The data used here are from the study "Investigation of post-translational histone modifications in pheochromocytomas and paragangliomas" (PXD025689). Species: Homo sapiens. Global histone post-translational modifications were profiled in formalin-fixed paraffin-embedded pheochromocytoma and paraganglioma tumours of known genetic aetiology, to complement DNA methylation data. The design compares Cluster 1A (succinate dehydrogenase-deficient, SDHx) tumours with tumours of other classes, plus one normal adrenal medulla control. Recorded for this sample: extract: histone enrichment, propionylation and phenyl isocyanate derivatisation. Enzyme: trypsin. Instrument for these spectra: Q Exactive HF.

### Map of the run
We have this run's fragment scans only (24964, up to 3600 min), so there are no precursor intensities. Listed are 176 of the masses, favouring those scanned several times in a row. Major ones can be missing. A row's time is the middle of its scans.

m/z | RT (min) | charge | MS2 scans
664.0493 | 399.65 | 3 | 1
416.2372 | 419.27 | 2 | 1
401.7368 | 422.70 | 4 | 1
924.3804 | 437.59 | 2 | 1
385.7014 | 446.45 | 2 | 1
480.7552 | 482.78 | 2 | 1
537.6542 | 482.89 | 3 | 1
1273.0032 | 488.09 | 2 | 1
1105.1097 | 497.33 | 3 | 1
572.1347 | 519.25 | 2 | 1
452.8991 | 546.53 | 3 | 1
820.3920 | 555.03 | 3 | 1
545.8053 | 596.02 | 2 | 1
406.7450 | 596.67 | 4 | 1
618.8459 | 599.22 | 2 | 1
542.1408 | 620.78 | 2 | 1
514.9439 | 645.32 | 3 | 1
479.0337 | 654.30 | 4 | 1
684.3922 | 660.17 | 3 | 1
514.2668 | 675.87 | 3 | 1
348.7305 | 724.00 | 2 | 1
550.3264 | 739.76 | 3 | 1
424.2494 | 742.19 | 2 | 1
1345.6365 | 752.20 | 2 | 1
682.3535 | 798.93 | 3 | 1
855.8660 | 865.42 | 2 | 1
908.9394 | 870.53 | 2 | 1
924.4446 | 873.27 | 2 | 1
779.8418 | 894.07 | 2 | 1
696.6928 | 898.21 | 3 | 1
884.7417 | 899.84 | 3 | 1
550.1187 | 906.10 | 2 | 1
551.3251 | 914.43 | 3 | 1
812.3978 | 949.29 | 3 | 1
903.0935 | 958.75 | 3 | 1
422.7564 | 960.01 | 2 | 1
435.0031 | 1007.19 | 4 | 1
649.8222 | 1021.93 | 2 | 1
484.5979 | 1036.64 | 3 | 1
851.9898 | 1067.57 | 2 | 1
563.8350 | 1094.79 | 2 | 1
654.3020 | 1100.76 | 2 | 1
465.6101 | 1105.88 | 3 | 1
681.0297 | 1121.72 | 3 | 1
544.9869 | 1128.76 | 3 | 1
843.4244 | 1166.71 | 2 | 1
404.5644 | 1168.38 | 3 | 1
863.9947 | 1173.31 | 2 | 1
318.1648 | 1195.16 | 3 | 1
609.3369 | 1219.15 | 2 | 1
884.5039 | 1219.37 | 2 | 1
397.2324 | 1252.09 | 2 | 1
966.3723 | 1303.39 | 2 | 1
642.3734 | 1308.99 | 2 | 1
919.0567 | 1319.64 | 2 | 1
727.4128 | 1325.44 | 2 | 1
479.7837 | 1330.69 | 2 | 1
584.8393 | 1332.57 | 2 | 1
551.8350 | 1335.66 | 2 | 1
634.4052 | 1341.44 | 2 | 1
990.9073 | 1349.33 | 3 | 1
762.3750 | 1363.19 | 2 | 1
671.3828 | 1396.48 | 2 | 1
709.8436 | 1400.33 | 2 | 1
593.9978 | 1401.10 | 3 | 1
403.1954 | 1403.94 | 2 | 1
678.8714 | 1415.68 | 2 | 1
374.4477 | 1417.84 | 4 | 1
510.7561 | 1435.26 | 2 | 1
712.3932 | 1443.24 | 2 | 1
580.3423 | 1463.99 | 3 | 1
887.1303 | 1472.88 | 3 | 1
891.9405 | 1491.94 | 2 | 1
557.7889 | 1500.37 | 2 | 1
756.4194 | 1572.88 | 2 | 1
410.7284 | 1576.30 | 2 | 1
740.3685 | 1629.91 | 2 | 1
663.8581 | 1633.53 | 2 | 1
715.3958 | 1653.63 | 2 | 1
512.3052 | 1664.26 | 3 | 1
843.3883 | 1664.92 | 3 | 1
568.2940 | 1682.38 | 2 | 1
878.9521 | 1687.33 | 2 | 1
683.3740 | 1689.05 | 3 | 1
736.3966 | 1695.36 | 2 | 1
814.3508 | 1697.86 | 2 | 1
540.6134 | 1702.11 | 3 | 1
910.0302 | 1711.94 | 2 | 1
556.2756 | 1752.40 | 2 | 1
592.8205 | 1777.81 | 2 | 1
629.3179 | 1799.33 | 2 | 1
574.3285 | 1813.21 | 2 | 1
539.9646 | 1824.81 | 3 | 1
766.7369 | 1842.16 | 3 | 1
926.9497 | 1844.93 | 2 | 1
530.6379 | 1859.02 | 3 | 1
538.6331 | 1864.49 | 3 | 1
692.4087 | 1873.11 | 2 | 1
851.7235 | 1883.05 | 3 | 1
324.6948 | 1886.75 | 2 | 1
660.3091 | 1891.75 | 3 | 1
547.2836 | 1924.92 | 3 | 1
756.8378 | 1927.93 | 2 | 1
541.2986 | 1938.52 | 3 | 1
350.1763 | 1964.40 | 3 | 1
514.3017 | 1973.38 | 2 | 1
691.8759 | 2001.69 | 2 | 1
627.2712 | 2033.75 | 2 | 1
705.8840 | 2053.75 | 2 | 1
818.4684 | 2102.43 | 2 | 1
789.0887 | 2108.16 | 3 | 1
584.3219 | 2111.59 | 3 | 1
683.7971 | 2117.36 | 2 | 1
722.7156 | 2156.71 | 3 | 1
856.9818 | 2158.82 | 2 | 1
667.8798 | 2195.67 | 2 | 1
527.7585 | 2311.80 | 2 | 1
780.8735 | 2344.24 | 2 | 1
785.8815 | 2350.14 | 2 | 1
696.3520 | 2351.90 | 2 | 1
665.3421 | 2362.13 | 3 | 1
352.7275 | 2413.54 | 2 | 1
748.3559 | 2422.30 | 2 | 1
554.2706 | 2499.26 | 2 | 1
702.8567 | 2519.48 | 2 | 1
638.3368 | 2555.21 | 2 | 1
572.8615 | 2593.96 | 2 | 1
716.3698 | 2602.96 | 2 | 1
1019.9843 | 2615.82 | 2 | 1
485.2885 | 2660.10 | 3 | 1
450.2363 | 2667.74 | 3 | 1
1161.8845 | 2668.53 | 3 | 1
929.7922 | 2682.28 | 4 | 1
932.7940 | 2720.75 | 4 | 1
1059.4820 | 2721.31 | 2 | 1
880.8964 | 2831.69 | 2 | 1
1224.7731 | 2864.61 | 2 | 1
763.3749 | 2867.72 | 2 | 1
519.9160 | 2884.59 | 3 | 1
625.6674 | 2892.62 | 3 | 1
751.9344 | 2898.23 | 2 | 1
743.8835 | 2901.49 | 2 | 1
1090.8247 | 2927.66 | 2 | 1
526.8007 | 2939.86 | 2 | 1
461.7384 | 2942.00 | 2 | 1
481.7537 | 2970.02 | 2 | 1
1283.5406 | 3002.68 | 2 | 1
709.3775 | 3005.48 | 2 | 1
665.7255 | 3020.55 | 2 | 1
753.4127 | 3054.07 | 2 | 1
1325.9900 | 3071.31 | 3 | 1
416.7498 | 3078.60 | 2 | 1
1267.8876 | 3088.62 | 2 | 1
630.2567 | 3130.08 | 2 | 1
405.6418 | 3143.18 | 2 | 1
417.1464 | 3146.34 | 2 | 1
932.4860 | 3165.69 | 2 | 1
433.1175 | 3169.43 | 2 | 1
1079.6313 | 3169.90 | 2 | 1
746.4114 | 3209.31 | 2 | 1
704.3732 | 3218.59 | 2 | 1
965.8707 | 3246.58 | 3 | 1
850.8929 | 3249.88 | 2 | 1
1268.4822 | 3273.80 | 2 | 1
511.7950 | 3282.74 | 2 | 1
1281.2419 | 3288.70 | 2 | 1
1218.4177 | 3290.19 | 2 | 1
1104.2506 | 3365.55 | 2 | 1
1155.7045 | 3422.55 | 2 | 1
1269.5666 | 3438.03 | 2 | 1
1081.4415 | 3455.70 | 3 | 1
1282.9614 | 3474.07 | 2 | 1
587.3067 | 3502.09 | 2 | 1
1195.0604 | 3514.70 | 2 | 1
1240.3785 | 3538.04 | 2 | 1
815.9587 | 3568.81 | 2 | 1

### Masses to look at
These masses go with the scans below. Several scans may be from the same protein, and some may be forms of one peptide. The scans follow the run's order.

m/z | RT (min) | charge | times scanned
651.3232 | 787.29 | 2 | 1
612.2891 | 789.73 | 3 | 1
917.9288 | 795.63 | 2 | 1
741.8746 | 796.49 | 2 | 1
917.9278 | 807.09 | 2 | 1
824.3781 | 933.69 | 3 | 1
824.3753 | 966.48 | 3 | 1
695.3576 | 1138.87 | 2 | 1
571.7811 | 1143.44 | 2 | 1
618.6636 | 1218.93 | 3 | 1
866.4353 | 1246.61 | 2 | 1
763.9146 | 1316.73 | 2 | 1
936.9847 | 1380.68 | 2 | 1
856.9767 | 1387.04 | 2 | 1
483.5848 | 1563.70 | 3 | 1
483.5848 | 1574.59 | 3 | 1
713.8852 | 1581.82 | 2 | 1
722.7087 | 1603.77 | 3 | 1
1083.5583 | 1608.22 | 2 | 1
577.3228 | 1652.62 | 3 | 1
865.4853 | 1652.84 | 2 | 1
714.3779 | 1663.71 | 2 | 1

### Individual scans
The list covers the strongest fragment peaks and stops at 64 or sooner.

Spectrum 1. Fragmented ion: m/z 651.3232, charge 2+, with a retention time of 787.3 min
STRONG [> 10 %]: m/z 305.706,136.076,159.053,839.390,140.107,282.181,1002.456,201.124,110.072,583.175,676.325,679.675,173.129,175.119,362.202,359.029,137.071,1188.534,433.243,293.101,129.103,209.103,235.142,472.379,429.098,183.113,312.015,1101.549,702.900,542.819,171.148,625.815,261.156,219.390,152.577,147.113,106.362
Suggested sequence: ISVYYNEATGGK
Conf.: secure
Next best: -
Peak labels: 136.076: Y immonium; 839.390: y8; 282.181: b3-H2O; 1002.456: y9; 201.124: b2; 676.325: y7; 173.129: a2; 362.202: y4; 433.243: y5; 129.103: y1-H2O; 183.113: b2-H2O; 261.156: y3; 147.113: y1

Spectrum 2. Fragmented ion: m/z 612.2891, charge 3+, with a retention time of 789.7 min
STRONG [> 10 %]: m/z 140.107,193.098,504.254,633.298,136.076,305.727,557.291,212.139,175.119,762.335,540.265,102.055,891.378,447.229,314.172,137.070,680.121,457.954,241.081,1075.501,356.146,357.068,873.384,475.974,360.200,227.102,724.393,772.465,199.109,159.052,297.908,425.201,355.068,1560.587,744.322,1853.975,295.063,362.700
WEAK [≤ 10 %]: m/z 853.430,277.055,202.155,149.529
Suggested sequence: GYPEEK[Propionyl]K[Propionyl]EEEGSANR
Conf.: probable
Next best: -
Peak labels: 193.098: a2; 504.254: y5; 633.298: y6; 136.076: Y immonium; 175.119: y1; 762.335: y7; 540.265: PEEK[Propionyl] internal; 102.055: E immonium; 891.378: y8; 447.229: y4; 314.172: EK[Propionyl] internal; 1075.501: y9; 356.146: PEE internal; 873.384: y8-H2O; 360.200: y3; 227.102: PE internal; 724.393: PEEK[Propionyl]K[Propionyl] internal; 199.109: PE-CO internal; 744.322: y7-H2O; 853.430: PEEK[Propionyl]K[Propionyl]E internal

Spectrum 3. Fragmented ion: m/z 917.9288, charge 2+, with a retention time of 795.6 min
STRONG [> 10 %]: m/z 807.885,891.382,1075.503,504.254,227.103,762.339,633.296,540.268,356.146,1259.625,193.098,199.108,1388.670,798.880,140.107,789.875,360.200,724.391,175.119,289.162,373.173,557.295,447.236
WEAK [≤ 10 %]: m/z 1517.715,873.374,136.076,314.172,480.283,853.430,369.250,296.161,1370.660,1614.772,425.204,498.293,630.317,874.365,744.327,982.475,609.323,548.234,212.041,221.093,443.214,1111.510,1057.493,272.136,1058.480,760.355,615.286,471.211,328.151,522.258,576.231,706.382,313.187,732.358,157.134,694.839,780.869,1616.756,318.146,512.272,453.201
Same neutral mass as scan 2, at another charge, but 6 min later. The peaks in common include scan 2's y1, y3, y4, y5, y6, y7, y8 and y9.
Suggested sequence: GYPEEK[Propionyl]K[Propionyl]EEEGSANR
Conf.: probable
Next best: -
Peak labels: 807.885: y13^2; 891.382: y8; 1075.503: y9; 504.254: y5; 227.103: PE internal; 762.339: y7; 633.296: y6; 540.268: PEEK[Propionyl] internal; 356.146: PEE internal; 1259.625: y10; 193.098: a2; 199.108: PE-CO internal; 1388.670: y11; 798.880: y13-H2O^2; 360.200: y3; 724.391: PEEK[Propionyl]K[Propionyl] internal; 175.119: y1; 289.162: y2; 447.236: y4; 1517.715: y12; 873.374: y8-H2O; 136.076: Y immonium; 314.172: EK[Propionyl] internal; 480.283: EK[Propionyl]K[Propionyl]-H2O internal; 853.430: PEEK[Propionyl]K[Propionyl]E internal; 369.250: K[Propionyl]K[Propionyl] internal; 296.161: EK[Propionyl]-H2O internal; 1370.660: y11-H2O; 1614.772: y13; 425.204: EEK[Propionyl]-H2O internal; 498.293: EK[Propionyl]K[Propionyl] internal; 630.317: y10^2; 744.327: y7-H2O; 548.234: a5; 221.093: b2; 443.214: EEK[Propionyl] internal; 1057.493: y9-H2O; 272.136: y2-NH3; 1058.480: y9-NH3; 760.355: b6; 615.286: y6-H2O; 576.231: b5; 732.358: a6; 694.839: y11^2; 318.146: b3

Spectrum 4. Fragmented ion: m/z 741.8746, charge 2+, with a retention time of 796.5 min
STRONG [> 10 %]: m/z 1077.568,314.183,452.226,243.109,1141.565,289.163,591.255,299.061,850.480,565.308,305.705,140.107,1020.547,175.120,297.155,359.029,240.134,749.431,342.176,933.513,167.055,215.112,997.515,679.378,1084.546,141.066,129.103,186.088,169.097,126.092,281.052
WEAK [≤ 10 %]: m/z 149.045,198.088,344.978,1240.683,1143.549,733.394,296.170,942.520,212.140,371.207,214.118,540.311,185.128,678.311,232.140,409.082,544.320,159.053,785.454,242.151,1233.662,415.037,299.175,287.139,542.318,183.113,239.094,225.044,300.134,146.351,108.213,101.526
Suggested sequence: GGAGVGSM[Oxidation]TK[Propionyl]IYGGR
Conf.: probable
Next best: -
Peak labels: 1077.568: y10-CH4SO; 314.183: a5; 452.226: y4; 243.109: b4; 1141.565: y10; 289.163: y3; 850.480: y7; 565.308: y5; 1020.547: y9-CH4SO; 175.120: y1; 749.431: y6; 342.176: b5; 933.513: y8-CH4SO; 215.112: y2-NH3; 997.515: y8; 1084.546: y9; 186.088: b3; 214.118: GVG internal; 232.140: y2; 1233.662: y12-CH4SO

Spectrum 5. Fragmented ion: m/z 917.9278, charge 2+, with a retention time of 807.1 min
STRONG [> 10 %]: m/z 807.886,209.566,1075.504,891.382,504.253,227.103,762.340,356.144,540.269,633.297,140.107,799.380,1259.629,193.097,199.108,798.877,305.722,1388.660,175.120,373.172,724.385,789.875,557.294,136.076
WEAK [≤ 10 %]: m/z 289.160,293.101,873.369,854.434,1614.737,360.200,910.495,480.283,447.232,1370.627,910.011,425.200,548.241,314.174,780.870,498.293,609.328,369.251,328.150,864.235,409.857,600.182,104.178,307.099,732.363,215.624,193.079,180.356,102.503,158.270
Same precursor as scan 3, but 11 min later. Shared peaks include that scan's y5, y6, y7, y8, y9, y10, y11 and y13^2.
Suggested sequence: GYPEEK[Propionyl]K[Propionyl]EEEGSANR
Conf.: probable
Next best: -
Peak labels: 807.886: y13^2; 1075.504: y9; 891.382: y8; 504.253: y5; 227.103: PE internal; 762.340: y7; 356.144: PEE internal; 540.269: PEEK[Propionyl] internal; 633.297: y6; 799.380: y13-NH3^2; 1259.629: y10; 193.097: a2; 199.108: PE-CO internal; 798.877: y13-H2O^2; 1388.660: y11; 175.120: y1; 724.385: PEEK[Propionyl]K[Propionyl] internal; 136.076: Y immonium; 289.160: y2; 873.369: y8-H2O; 360.200: y3; 480.283: EK[Propionyl]K[Propionyl]-H2O internal; 447.232: y4; 1370.627: b11-H2O; 314.174: EK[Propionyl] internal; 498.293: EK[Propionyl]K[Propionyl] internal; 369.251: K[Propionyl]K[Propionyl] internal

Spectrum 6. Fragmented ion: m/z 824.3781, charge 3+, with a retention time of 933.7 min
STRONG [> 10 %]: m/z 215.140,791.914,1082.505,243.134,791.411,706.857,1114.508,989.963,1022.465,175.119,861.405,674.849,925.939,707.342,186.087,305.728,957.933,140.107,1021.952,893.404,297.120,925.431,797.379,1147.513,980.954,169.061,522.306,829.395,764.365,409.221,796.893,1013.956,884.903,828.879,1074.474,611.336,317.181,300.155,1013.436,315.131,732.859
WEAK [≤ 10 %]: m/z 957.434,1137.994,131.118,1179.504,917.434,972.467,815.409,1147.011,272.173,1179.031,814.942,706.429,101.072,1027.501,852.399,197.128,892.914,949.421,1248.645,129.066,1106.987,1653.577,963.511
Suggested sequence: LEGQEEEEDNRDSSM[Oxidation]K[Propionyl]LSFR
Conf.: probable
Next best: -
Peak labels: 215.140: a2; 243.134: b2; 706.857: y11^2; 1022.465: y16^2; 175.119: y1; 861.405: y14-CH4SO^2; 674.849: y11-CH4SO^2; 957.933: y15^2; 893.404: y14^2; 297.120: EGQ-H2O internal; 1147.513: y19-CH4SO^2; 522.306: y4; 764.365: y12^2; 409.221: y3; 796.893: y13-CH4SO^2; 1013.956: y16-NH3^2; 884.903: y14-NH3^2; 828.879: y13^2; 300.155: b3; 1013.436: y16-H2O^2; 315.131: EGQ internal; 1179.504: y19^2; 706.429: y5; 101.072: Q immonium; 949.421: y15-NH3^2

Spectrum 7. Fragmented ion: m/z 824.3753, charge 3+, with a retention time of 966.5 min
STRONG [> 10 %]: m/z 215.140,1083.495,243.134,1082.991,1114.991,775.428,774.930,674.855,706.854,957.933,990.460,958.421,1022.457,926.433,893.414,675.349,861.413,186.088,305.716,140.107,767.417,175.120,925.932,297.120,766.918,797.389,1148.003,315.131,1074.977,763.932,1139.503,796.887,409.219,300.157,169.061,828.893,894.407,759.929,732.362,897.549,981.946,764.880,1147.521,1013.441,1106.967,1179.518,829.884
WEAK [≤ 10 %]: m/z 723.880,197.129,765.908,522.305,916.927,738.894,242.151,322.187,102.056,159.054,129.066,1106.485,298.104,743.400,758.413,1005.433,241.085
Same precursor as scan 6, but 33 min later. The peaks in common include that scan's y3, y4, y11^2, y13^2, y14^2, y15^2, y16^2 and y19^2.
Suggested sequence: LEGQEEEEDNRDSSM[Oxidation]K[Propionyl]LSFR
Conf.: favoured
Next best: -
Peak labels: 215.140: a2; 1083.495: y18-CH4SO^2 iso1; 243.134: b2; 1082.991: y18-CH4SO^2; 1114.991: y18^2; 674.855: y11-CH4SO^2; 706.854: y11^2; 957.933: y15^2; 990.460: y16-CH4SO^2; 1022.457: y16^2; 926.433: y15-CH4SO^2 iso1; 893.414: y14^2; 861.413: y14-CH4SO^2; 175.120: y1; 925.932: y15-CH4SO^2; 297.120: EGQ-H2O internal; 797.389: y13-CH4SO^2 iso1; 315.131: EGQ internal; 796.887: y13-CH4SO^2; 409.219: y3; 300.157: b3; 828.893: y13^2; 1147.521: y19-CH4SO^2; 1013.441: y16-H2O^2; 1179.518: y19^2; 522.305: y4; 322.187: y2; 102.056: E immonium; 1106.485: y18-NH3^2

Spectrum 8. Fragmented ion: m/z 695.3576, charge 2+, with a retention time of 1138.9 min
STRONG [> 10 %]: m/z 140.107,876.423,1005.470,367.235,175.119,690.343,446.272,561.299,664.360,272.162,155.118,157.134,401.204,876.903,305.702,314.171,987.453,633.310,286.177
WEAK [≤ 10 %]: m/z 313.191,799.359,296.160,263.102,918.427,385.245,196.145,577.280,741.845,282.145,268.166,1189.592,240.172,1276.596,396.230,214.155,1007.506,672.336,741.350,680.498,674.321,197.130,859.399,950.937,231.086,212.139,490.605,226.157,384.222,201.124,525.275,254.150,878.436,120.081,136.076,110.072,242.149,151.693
Suggested sequence: LSK[Propionyl]EWEDSK[Propionyl]R
Conf.: probable
Next best: -
Peak labels: 876.423: y6; 1005.470: y7; 367.235: b3-H2O; 175.119: y1; 690.343: y5; 446.272: y3; 561.299: y4; 272.162: SK[Propionyl] internal; 401.204: SK[Propionyl]E internal; 314.171: K[Propionyl]E internal; 987.453: y7-H2O; 286.177: K[Propionyl]E-CO internal; 296.160: K[Propionyl]E-H2O internal; 385.245: b3; 1189.592: y8; 672.336: y5-H2O; 859.399: y6-NH3; 201.124: b2; 254.150: SK[Propionyl]-H2O internal

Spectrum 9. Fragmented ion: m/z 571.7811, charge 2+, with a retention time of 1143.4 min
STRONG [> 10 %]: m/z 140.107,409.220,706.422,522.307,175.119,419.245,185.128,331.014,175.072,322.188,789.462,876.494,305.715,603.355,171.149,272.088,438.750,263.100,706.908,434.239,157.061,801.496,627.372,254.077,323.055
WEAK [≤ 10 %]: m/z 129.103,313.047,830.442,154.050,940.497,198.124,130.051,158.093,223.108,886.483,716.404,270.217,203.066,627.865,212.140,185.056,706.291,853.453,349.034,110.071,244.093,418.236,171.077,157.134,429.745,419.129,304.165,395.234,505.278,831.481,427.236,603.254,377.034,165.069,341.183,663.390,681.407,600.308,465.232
Relative to scan 6, this peptide measures about 1328.56 Da lighter. Shared peaks include scan 6's y1, y3, y4 and y5.
Suggested sequence: DSSM[Oxidation]K[Propionyl]LSFR
Conf.: probable
Next best: -
Peak labels: 409.220: y3; 706.422: y5; 522.307: y4; 175.119: y1; 175.072: a2; 322.188: y2; 789.462: y6-CH4SO; 876.494: y7-CH4SO; 272.088: b3-H2O; 940.497: y7; 158.093: y1-NH3; 203.066: b2; 185.056: b2-H2O; 853.453: y6; 418.236: y6-H2O^2; 419.129: b4-H2O; 395.234: y6-CH4SO^2; 505.278: y4-NH3; 427.236: y6^2; 603.254: b5-H2O

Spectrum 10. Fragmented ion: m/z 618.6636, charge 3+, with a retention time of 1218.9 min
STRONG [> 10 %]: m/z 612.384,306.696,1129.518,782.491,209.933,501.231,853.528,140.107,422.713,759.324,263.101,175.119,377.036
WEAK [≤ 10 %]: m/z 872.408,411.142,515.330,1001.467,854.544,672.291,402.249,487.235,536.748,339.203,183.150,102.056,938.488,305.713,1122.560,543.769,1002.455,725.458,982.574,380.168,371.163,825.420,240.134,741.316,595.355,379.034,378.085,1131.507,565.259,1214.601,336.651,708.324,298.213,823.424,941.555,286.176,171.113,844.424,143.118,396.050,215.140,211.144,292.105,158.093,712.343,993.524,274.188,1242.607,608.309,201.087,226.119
Suggested sequence: PSSREDSLEAGLPLQVR
Conf.: secure
Next best: -
Peak labels: 612.384: y5; 306.696: y5^2; 1129.518: b11; 782.491: y7; 501.231: b9^2; 853.528: y8; 759.324: b7; 175.119: y1; 872.408: b8; 515.330: y4; 1001.467: b9; 672.291: b6; 402.249: y3; 536.748: b10^2; 339.203: PLQ internal; 183.150: LP-CO internal; 102.056: E immonium; 725.458: y6; 982.574: y9; 380.168: b7^2; 371.163: b7-H2O^2; 741.316: b7-H2O; 595.355: y5-NH3; 565.259: b11^2; 1214.601: a12; 336.651: b6^2; 171.113: GL internal; 143.118: GL-CO internal; 211.144: LP internal; 158.093: y1-NH3; 274.188: y2; 1242.607: b12; 201.087: EA internal

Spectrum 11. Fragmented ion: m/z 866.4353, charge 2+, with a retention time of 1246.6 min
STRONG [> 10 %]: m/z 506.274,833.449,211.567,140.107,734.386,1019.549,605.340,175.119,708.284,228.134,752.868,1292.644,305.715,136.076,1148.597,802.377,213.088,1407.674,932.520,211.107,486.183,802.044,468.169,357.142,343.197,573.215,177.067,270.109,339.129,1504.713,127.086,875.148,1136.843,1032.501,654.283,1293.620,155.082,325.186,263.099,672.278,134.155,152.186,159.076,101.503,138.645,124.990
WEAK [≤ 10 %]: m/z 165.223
Suggested sequence: INPDGSQ[Deamidated]SVVEVPYAR
Conf.: secure
Next best: -
Peak labels: 506.274: y4; 833.449: y7; 734.386: y6; 1019.549: y9; 605.340: y5; 175.119: y1; 228.134: b2; 752.868: y14^2; 1292.644: y12; 136.076: Y immonium; 1148.597: y10; 213.088: PD internal; 1407.674: y13; 932.520: y8; 211.107: b2-NH3; 486.183: PDGSQ[Deamidated] internal; 357.142: PDGS internal; 573.215: PDGSQ[Deamidated]S internal; 270.109: PDG internal; 1504.713: y14; 325.186: b3

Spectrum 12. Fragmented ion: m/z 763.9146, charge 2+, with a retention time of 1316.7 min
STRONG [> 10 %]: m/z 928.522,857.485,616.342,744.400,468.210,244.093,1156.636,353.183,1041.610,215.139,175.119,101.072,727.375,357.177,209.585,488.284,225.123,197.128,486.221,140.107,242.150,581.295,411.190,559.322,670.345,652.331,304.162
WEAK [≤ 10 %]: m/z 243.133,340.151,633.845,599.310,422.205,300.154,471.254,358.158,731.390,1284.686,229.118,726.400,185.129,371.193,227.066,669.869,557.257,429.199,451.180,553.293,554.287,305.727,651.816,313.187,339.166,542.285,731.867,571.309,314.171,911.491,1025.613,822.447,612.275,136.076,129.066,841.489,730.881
Suggested sequence: ELQDLALQGAK[Propionyl]ER
Conf.: probable
Next best: -
Peak labels: 928.522: y8; 857.485: y7; 616.342: y5; 744.400: y6; 468.210: b4-H2O; 244.093: QD internal; 1156.636: y10; 353.183: b3-H2O; 1041.610: y9; 215.139: a2; 175.119: y1; 101.072: Q immonium; 727.375: y6-NH3; 357.177: LQD internal; 488.284: y3; 225.123: b2-H2O; 486.221: b4; 242.150: LQ internal; 581.295: b5-H2O; 559.322: y4; 670.345: b6; 652.331: b6-H2O; 304.162: y2; 243.133: b2; 633.845: y11-H2O^2; 599.310: b5; 300.154: DLA internal; 471.254: y3-NH3; 1284.686: y11; 229.118: DL internal; 726.400: y6-H2O; 185.129: LA internal; 371.193: b3; 313.187: ALQ internal; 571.309: a5; 314.171: K[Propionyl]E internal; 911.491: b8; 129.066: GA internal

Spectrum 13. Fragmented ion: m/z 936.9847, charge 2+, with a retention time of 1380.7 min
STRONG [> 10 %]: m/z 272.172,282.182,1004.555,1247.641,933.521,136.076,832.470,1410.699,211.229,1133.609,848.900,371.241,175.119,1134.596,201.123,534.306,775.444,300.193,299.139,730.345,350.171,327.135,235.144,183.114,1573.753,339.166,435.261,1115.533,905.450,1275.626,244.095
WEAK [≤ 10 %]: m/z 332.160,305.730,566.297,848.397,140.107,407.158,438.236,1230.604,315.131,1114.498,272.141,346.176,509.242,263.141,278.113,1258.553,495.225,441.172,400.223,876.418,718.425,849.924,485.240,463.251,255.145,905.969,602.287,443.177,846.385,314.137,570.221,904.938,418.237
Against scan 1, the neutral mass is about 571.32 Da heavier. Shared peaks include scan 1's b2. Shifted by that mass: scan 1's y1 to 718.425 (y5 here), y3 to 832.470 (y7 here), y4 to 933.521 (y8 here), y5 to 1004.555 (y9 here), y7 to 1247.641 (y11 here).
Suggested sequence: ISVYYNEATGGK[Propionyl]YVPR
Conf.: probable
Next best: -
Peak labels: 272.172: y2; 282.182: b3-H2O; 1004.555: y9; 1247.641: y11; 933.521: y8; 136.076: Y immonium; 832.470: y7; 1410.699: y12; 371.241: y3; 175.119: y1; 201.123: b2; 534.306: y4; 775.444: y6; 300.193: b3; 299.139: YY-CO internal; 350.171: SVY internal; 327.135: YY internal; 235.144: VY-CO internal; 183.114: b2-H2O; 1573.753: y13; 435.261: a4; 244.095: NE internal; 332.160: SVY-H2O internal; 407.158: YNE internal; 1230.604: y11-NH3; 315.131: NEA internal; 263.141: VY internal; 278.113: YN internal; 400.223: TGGK[Propionyl] internal; 718.425: y5; 849.924: b15^2; 463.251: b4; 255.145: y2-NH3; 570.221: YYNE internal

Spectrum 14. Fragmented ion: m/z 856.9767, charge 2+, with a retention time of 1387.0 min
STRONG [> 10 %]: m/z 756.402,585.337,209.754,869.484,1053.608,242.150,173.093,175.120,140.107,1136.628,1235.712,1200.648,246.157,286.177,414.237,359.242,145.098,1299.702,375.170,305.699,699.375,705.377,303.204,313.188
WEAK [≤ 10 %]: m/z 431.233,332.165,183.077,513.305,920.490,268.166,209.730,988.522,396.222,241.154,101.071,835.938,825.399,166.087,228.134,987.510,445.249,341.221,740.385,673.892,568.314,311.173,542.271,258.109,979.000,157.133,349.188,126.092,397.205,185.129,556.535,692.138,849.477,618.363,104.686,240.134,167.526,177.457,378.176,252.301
Suggested sequence: TALQVM[Oxidation]K[Propionyl]LGNPEIAR
Conf.: probable
Next best: -
Peak labels: 756.402: y7; 585.337: y5; 869.484: y8; 1053.608: y9; 242.150: LQ internal; 173.093: b2; 175.120: y1; 1235.712: y11-CH4SO; 1200.648: y10; 246.157: y2; 286.177: b3; 414.237: b4; 359.242: y3; 145.098: a2; 1299.702: y11; 375.170: QVM[Oxidation] internal; 699.375: y6; 313.188: ALQ internal; 431.233: VM[Oxidation]K[Propionyl] internal; 332.165: M[Oxidation]K[Propionyl] internal; 513.305: b5; 268.166: b3-H2O; 396.222: b4-H2O; 101.071: Q immonium; 228.134: QV internal; 445.249: M[Oxidation]K[Propionyl]L internal; 341.221: LQV internal; 568.314: y5-NH3; 157.133: AL-CO internal; 397.205: b4-NH3; 185.129: AL internal

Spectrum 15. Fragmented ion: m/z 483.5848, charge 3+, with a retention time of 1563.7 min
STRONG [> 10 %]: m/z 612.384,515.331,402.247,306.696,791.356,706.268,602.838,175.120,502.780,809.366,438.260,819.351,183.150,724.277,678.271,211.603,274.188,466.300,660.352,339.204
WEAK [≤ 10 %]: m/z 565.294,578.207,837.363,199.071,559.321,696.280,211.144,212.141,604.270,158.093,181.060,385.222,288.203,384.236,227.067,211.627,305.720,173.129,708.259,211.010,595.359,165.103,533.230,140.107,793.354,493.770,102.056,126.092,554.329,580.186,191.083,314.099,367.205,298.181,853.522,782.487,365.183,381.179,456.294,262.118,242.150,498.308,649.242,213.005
Compared with scan 10, the neutral mass is about 405.24 Da lighter. The peaks in common include that scan's y1, y2, y3, y4, y5, y5^2, y7 and y8. Moved by the same mass: scan 10's b11 to 724.277 (b7 here), b12 to 837.363 (b8 here).
Suggested sequence: EDSLEAGLPLQVR and a sodium ion in place of a proton (+21.982 Da), position not fixed by the fragments
Conf.: probable
Next best: -
Peak labels: 612.384: y5; 515.331: y4; 402.247: y3; 306.696: y5^2; 706.268: b7-H2O; 602.838: y11^2; 175.120: y1; 502.780: y9^2; 809.366: a8; 819.351: b8-H2O; 183.150: LP-CO internal; 724.277: b7; 274.188: y2; 660.352: y12^2; 339.204: PLQ internal; 578.207: b5-H2O; 837.363: b8; 559.321: y10^2; 696.280: a7; 211.144: LP internal; 158.093: y1-NH3; 385.222: y3-NH3; 384.236: y3-H2O; 227.067: b2-H2O; 595.359: y5-NH3; 493.770: y9-H2O^2; 102.056: a1; 314.099: b3-H2O; 298.181: y5-NH3^2; 853.522: y8; 782.487: y7; 242.150: LQ internal; 498.308: y4-NH3; 649.242: b6-H2O

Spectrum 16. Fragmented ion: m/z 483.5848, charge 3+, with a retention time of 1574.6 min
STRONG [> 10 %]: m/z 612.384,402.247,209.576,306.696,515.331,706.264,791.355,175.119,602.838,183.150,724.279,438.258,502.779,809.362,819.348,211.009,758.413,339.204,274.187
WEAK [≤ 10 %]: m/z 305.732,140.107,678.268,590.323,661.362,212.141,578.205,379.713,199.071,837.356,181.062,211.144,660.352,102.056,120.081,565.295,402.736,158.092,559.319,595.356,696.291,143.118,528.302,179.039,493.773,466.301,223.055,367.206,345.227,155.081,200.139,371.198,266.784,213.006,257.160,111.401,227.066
Suggested sequence: unidentified

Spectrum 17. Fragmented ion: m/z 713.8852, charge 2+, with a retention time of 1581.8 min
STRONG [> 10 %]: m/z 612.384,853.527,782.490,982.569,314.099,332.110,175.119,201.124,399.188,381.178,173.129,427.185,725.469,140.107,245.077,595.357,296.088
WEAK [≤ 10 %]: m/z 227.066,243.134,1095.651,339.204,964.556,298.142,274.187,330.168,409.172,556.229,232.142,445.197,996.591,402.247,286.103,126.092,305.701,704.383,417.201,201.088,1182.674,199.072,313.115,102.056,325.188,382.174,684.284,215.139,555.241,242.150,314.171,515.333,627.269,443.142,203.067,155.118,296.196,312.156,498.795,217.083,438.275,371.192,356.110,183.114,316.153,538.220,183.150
Compared with scan 15, the neutral mass is about 21.98 Da lighter. Recurring here: that scan's y1, y2, y3, y4, y5, y7 and y8.
Suggested sequence: EDSLEAGLPLQVR
Conf.: secure
Next best: -
Peak labels: 612.384: y5; 853.527: y8; 782.490: y7; 982.569: y9; 314.099: b3-H2O; 332.110: b3; 175.119: y1; 201.124: SL internal; 173.129: SL-CO internal; 427.185: b4-H2O; 725.469: y6; 245.077: b2; 595.357: y5-NH3; 227.066: b2-H2O; 243.134: LE internal; 1095.651: y10; 339.204: PLQ internal; 964.556: y9-H2O; 298.142: DSL-H2O internal; 274.187: y2; 330.168: SLE internal; 556.229: b5-H2O; 445.197: b4; 402.247: y3; 417.201: a4; 201.088: EA internal; 102.056: a1; 684.284: b7-H2O; 215.139: LE-CO internal; 242.150: LQ internal; 314.171: LEA internal; 515.333: y4; 627.269: b6-H2O; 203.067: DS internal; 312.156: SLE-H2O internal; 217.083: a2; 438.275: PLQV internal; 371.192: LEAG internal; 183.114: SL-H2O internal; 316.153: DSL internal

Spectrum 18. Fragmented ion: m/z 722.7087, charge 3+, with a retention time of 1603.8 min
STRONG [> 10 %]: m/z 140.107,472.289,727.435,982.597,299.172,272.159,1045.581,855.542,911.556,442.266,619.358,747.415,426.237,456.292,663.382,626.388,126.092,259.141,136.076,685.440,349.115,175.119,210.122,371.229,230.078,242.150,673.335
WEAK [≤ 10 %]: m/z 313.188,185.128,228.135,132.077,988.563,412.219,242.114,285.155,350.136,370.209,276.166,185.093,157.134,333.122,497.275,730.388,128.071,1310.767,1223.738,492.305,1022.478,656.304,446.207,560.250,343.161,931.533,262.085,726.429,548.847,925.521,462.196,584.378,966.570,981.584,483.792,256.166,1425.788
Suggested sequence: VQNM[Oxidation]ALYADVGGK[Propionyl]QFPVTR
Conf.: probable
Next best: -
Peak labels: 472.289: y4; 299.172: GGK[Propionyl] internal; 1045.581: y9; 619.358: y5; 747.415: y6; 259.141: y2-NH3; 136.076: Y immonium; 175.119: y1; 210.122: b2-H2O; 673.335: b6; 228.135: b2; 988.563: y8; 350.136: YAD internal; 370.209: GK[Propionyl]Q internal; 276.166: y2; 333.122: NM[Oxidation]A internal; 730.388: y6-NH3; 656.304: b6-NH3; 446.207: NM[Oxidation]AL internal; 560.250: b5; 343.161: ADVG internal; 931.533: y7

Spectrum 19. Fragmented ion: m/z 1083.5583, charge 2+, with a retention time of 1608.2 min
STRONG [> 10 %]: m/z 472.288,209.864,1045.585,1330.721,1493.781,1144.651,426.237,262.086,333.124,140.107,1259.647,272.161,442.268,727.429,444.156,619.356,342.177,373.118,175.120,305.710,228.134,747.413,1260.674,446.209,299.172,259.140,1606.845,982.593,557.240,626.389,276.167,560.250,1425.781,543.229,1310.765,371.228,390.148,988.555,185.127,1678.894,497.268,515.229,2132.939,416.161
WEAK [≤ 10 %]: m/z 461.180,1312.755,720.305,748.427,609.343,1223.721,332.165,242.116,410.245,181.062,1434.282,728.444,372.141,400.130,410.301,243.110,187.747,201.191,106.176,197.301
Same neutral mass as scan 18, in a different charge state, but 4 min later. Shared peaks include that scan's b5, y1, y2, y4, y5, y6, y8 and y9.
Suggested sequence: VQNM[Oxidation]ALYADVGGK[Propionyl]QFPVTR
Conf.: probable
Next best: -
Peak labels: 472.288: y4; 1045.585: y9; 1330.721: y12; 1493.781: y13; 1144.651: y10; 333.124: NM[Oxidation]A internal; 619.356: y5; 342.177: b3; 175.120: y1; 228.134: b2; 747.413: y6; 446.209: NM[Oxidation]AL internal; 299.172: GGK[Propionyl] internal; 259.140: y2-NH3; 1606.845: y14; 276.167: y2; 560.250: b5; 543.229: b5-NH3; 988.555: y8; 461.180: QNM[Oxidation]A internal; 332.165: M[Oxidation]AL internal

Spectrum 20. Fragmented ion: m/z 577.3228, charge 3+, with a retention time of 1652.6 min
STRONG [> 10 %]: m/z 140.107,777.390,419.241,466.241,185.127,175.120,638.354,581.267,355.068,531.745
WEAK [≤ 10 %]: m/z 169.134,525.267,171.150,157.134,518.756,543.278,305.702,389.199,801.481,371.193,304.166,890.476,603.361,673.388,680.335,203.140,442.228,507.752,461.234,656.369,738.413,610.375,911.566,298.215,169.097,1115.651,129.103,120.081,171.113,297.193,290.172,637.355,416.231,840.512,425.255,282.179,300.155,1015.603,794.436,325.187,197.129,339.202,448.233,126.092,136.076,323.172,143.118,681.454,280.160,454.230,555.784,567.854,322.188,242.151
Suggested sequence: [Propionyl]-KDAATIK[Propionyl]LPVDQYR
Conf.: uncertain
Next best: K[Propionyl]DAATIK[Propionyl]LPVDQYR (outside chance)
The peaks do not settle the modification site.
Peak labels (first sequence): 777.390: y6; 466.241: y3; 185.127: b1; 175.120: y1; 638.354: b6-H2O; 581.267: y4; 525.267: b5-H2O; 157.134: a1; 543.278: b5; 389.199: y6^2; 371.193: b3; 890.476: y7; 680.335: y5; 442.228: b4; 656.369: b6; 300.155: b2; 448.233: y3-H2O; 136.076: Y immonium

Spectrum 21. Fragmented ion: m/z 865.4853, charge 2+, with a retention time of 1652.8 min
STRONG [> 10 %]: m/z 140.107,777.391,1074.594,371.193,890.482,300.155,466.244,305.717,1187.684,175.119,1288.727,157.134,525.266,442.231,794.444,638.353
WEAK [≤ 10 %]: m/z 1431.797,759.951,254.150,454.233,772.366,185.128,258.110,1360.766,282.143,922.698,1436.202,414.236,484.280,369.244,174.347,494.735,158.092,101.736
Suggested sequence: K[Propionyl]DAATIK[Propionyl]LPVDQYR
Conf.: favoured
Next best: [Propionyl]-KDAATIK[Propionyl]LPVDQYR (outside chance)
The peaks do not settle the modification site.
Peak labels (first sequence): 777.391: y6; 1074.594: y8; 371.193: b3; 890.482: y7; 300.155: b2; 466.244: y3; 1187.684: y9; 175.119: y1; 1288.727: y10; 157.134: a1; 525.266: b5-H2O; 442.231: b4; 638.353: b6-H2O; 258.110: DAA internal; 282.143: b2-H2O; 414.236: a4; 158.092: y1-NH3

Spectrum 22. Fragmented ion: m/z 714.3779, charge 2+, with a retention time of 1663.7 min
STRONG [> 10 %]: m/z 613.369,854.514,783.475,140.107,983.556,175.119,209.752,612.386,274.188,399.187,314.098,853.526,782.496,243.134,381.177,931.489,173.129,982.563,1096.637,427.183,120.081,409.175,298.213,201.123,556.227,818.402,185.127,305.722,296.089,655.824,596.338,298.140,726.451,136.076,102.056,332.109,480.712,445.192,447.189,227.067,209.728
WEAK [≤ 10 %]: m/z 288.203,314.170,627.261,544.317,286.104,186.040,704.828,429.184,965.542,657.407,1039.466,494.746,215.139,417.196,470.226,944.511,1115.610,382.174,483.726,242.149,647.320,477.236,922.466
Against scan 17, this peptide measures about 0.99 Da heavier. Shared peaks include scan 17's b3, b4, y1 and y2. Moved by the same mass: that scan's y5 to 613.369, y6 to 726.451, y7 to 783.475, y8 to 854.514, y9 to 983.556.
Suggested sequence: EDSLEAGLPLQ[Deamidated]VR
Conf.: probable
Next best: -
Peak labels: 613.369: y5; 854.514: y8; 783.475: y7; 983.556: y9; 175.119: y1; 274.188: y2; 314.098: b3-H2O; 243.134: LE internal; 173.129: SL-CO internal; 1096.637: y10; 427.183: b4-H2O; 201.123: SL internal; 556.227: b5-H2O; 596.338: y5-NH3; 726.451: y6; 102.056: a1; 332.109: b3; 445.192: b4; 227.067: b2-H2O; 314.170: LEA internal; 627.261: b6-H2O; 965.542: y9-H2O; 215.139: LE-CO internal; 417.196: a4; 242.149: AGL internal

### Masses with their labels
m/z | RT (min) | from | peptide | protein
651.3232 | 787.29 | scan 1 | ISVYYNEATGGK | TUBB
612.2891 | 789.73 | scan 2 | GYPEEK[Propionyl]K[Propionyl]EEEGSANR | CHGA
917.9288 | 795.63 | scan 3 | GYPEEK[Propionyl]K[Propionyl]EEEGSANR | CHGA
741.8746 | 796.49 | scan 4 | GGAGVGSM[Oxidation]TK[Propionyl]IYGGR | RPS19
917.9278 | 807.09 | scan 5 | GYPEEK[Propionyl]K[Propionyl]EEEGSANR | CHGA
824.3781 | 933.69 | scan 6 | LEGQEEEEDNRDSSM[Oxidation]K[Propionyl]LSFR | CHGA
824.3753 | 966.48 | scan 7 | LEGQEEEEDNRDSSM[Oxidation]K[Propionyl]LSFR (uncertain) | CHGA, if the peptide is right
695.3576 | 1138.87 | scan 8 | LSK[Propionyl]EWEDSK[Propionyl]R | CHGA
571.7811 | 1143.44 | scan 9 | DSSM[Oxidation]K[Propionyl]LSFR | CHGA
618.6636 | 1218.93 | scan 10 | PSSREDSLEAGLPLQVR | CHGA
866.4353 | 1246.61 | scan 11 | INPDGSQ[Deamidated]SVVEVPYAR | CNPY2
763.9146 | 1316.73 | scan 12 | ELQDLALQGAK[Propionyl]ER | CHGA
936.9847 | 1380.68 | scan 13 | ISVYYNEATGGK[Propionyl]YVPR | TUBB
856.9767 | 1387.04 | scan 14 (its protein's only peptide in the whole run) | TALQVM[Oxidation]K[Propionyl]LGNPEIAR | CDKN2C (rests on one peptide)
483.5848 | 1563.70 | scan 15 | EDSLEAGLPLQVR + a sodium ion in place of a proton (+21.982 Da) (site open) | CHGA
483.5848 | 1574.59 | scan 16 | unassigned | -
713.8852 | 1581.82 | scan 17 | EDSLEAGLPLQVR | CHGA
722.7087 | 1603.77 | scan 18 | VQNM[Oxidation]ALYADVGGK[Propionyl]QFPVTR | SSR4
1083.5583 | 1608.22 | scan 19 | VQNM[Oxidation]ALYADVGGK[Propionyl]QFPVTR | SSR4
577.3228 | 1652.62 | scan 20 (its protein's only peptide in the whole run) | [Propionyl]-KDAATIK[Propionyl]LPVDQYR (site uncertain) | TRIQK (rests on one peptide)
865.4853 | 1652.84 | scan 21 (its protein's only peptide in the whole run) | K[Propionyl]DAATIK[Propionyl]LPVDQYR (site uncertain) | TRIQK (rests on one peptide)
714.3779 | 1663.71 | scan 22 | EDSLEAGLPLQ[Deamidated]VR | CHGA

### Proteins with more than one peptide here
- Scans 1 and 13: 2 peptides of Tubulin beta chain (TUBB, P07437). These scans cover residues 47-62 of its 444 residues.
- Scans 2, 3, 5, 6, 8, 9, 10, 12, 15, 17 and 22: 7 peptides of Chromogranin-A (CHGA, P10645). These scans cover residues 78-90, 332-341, 358-377 and 396-427 of its 457 residues. Scan 7 may belong here too.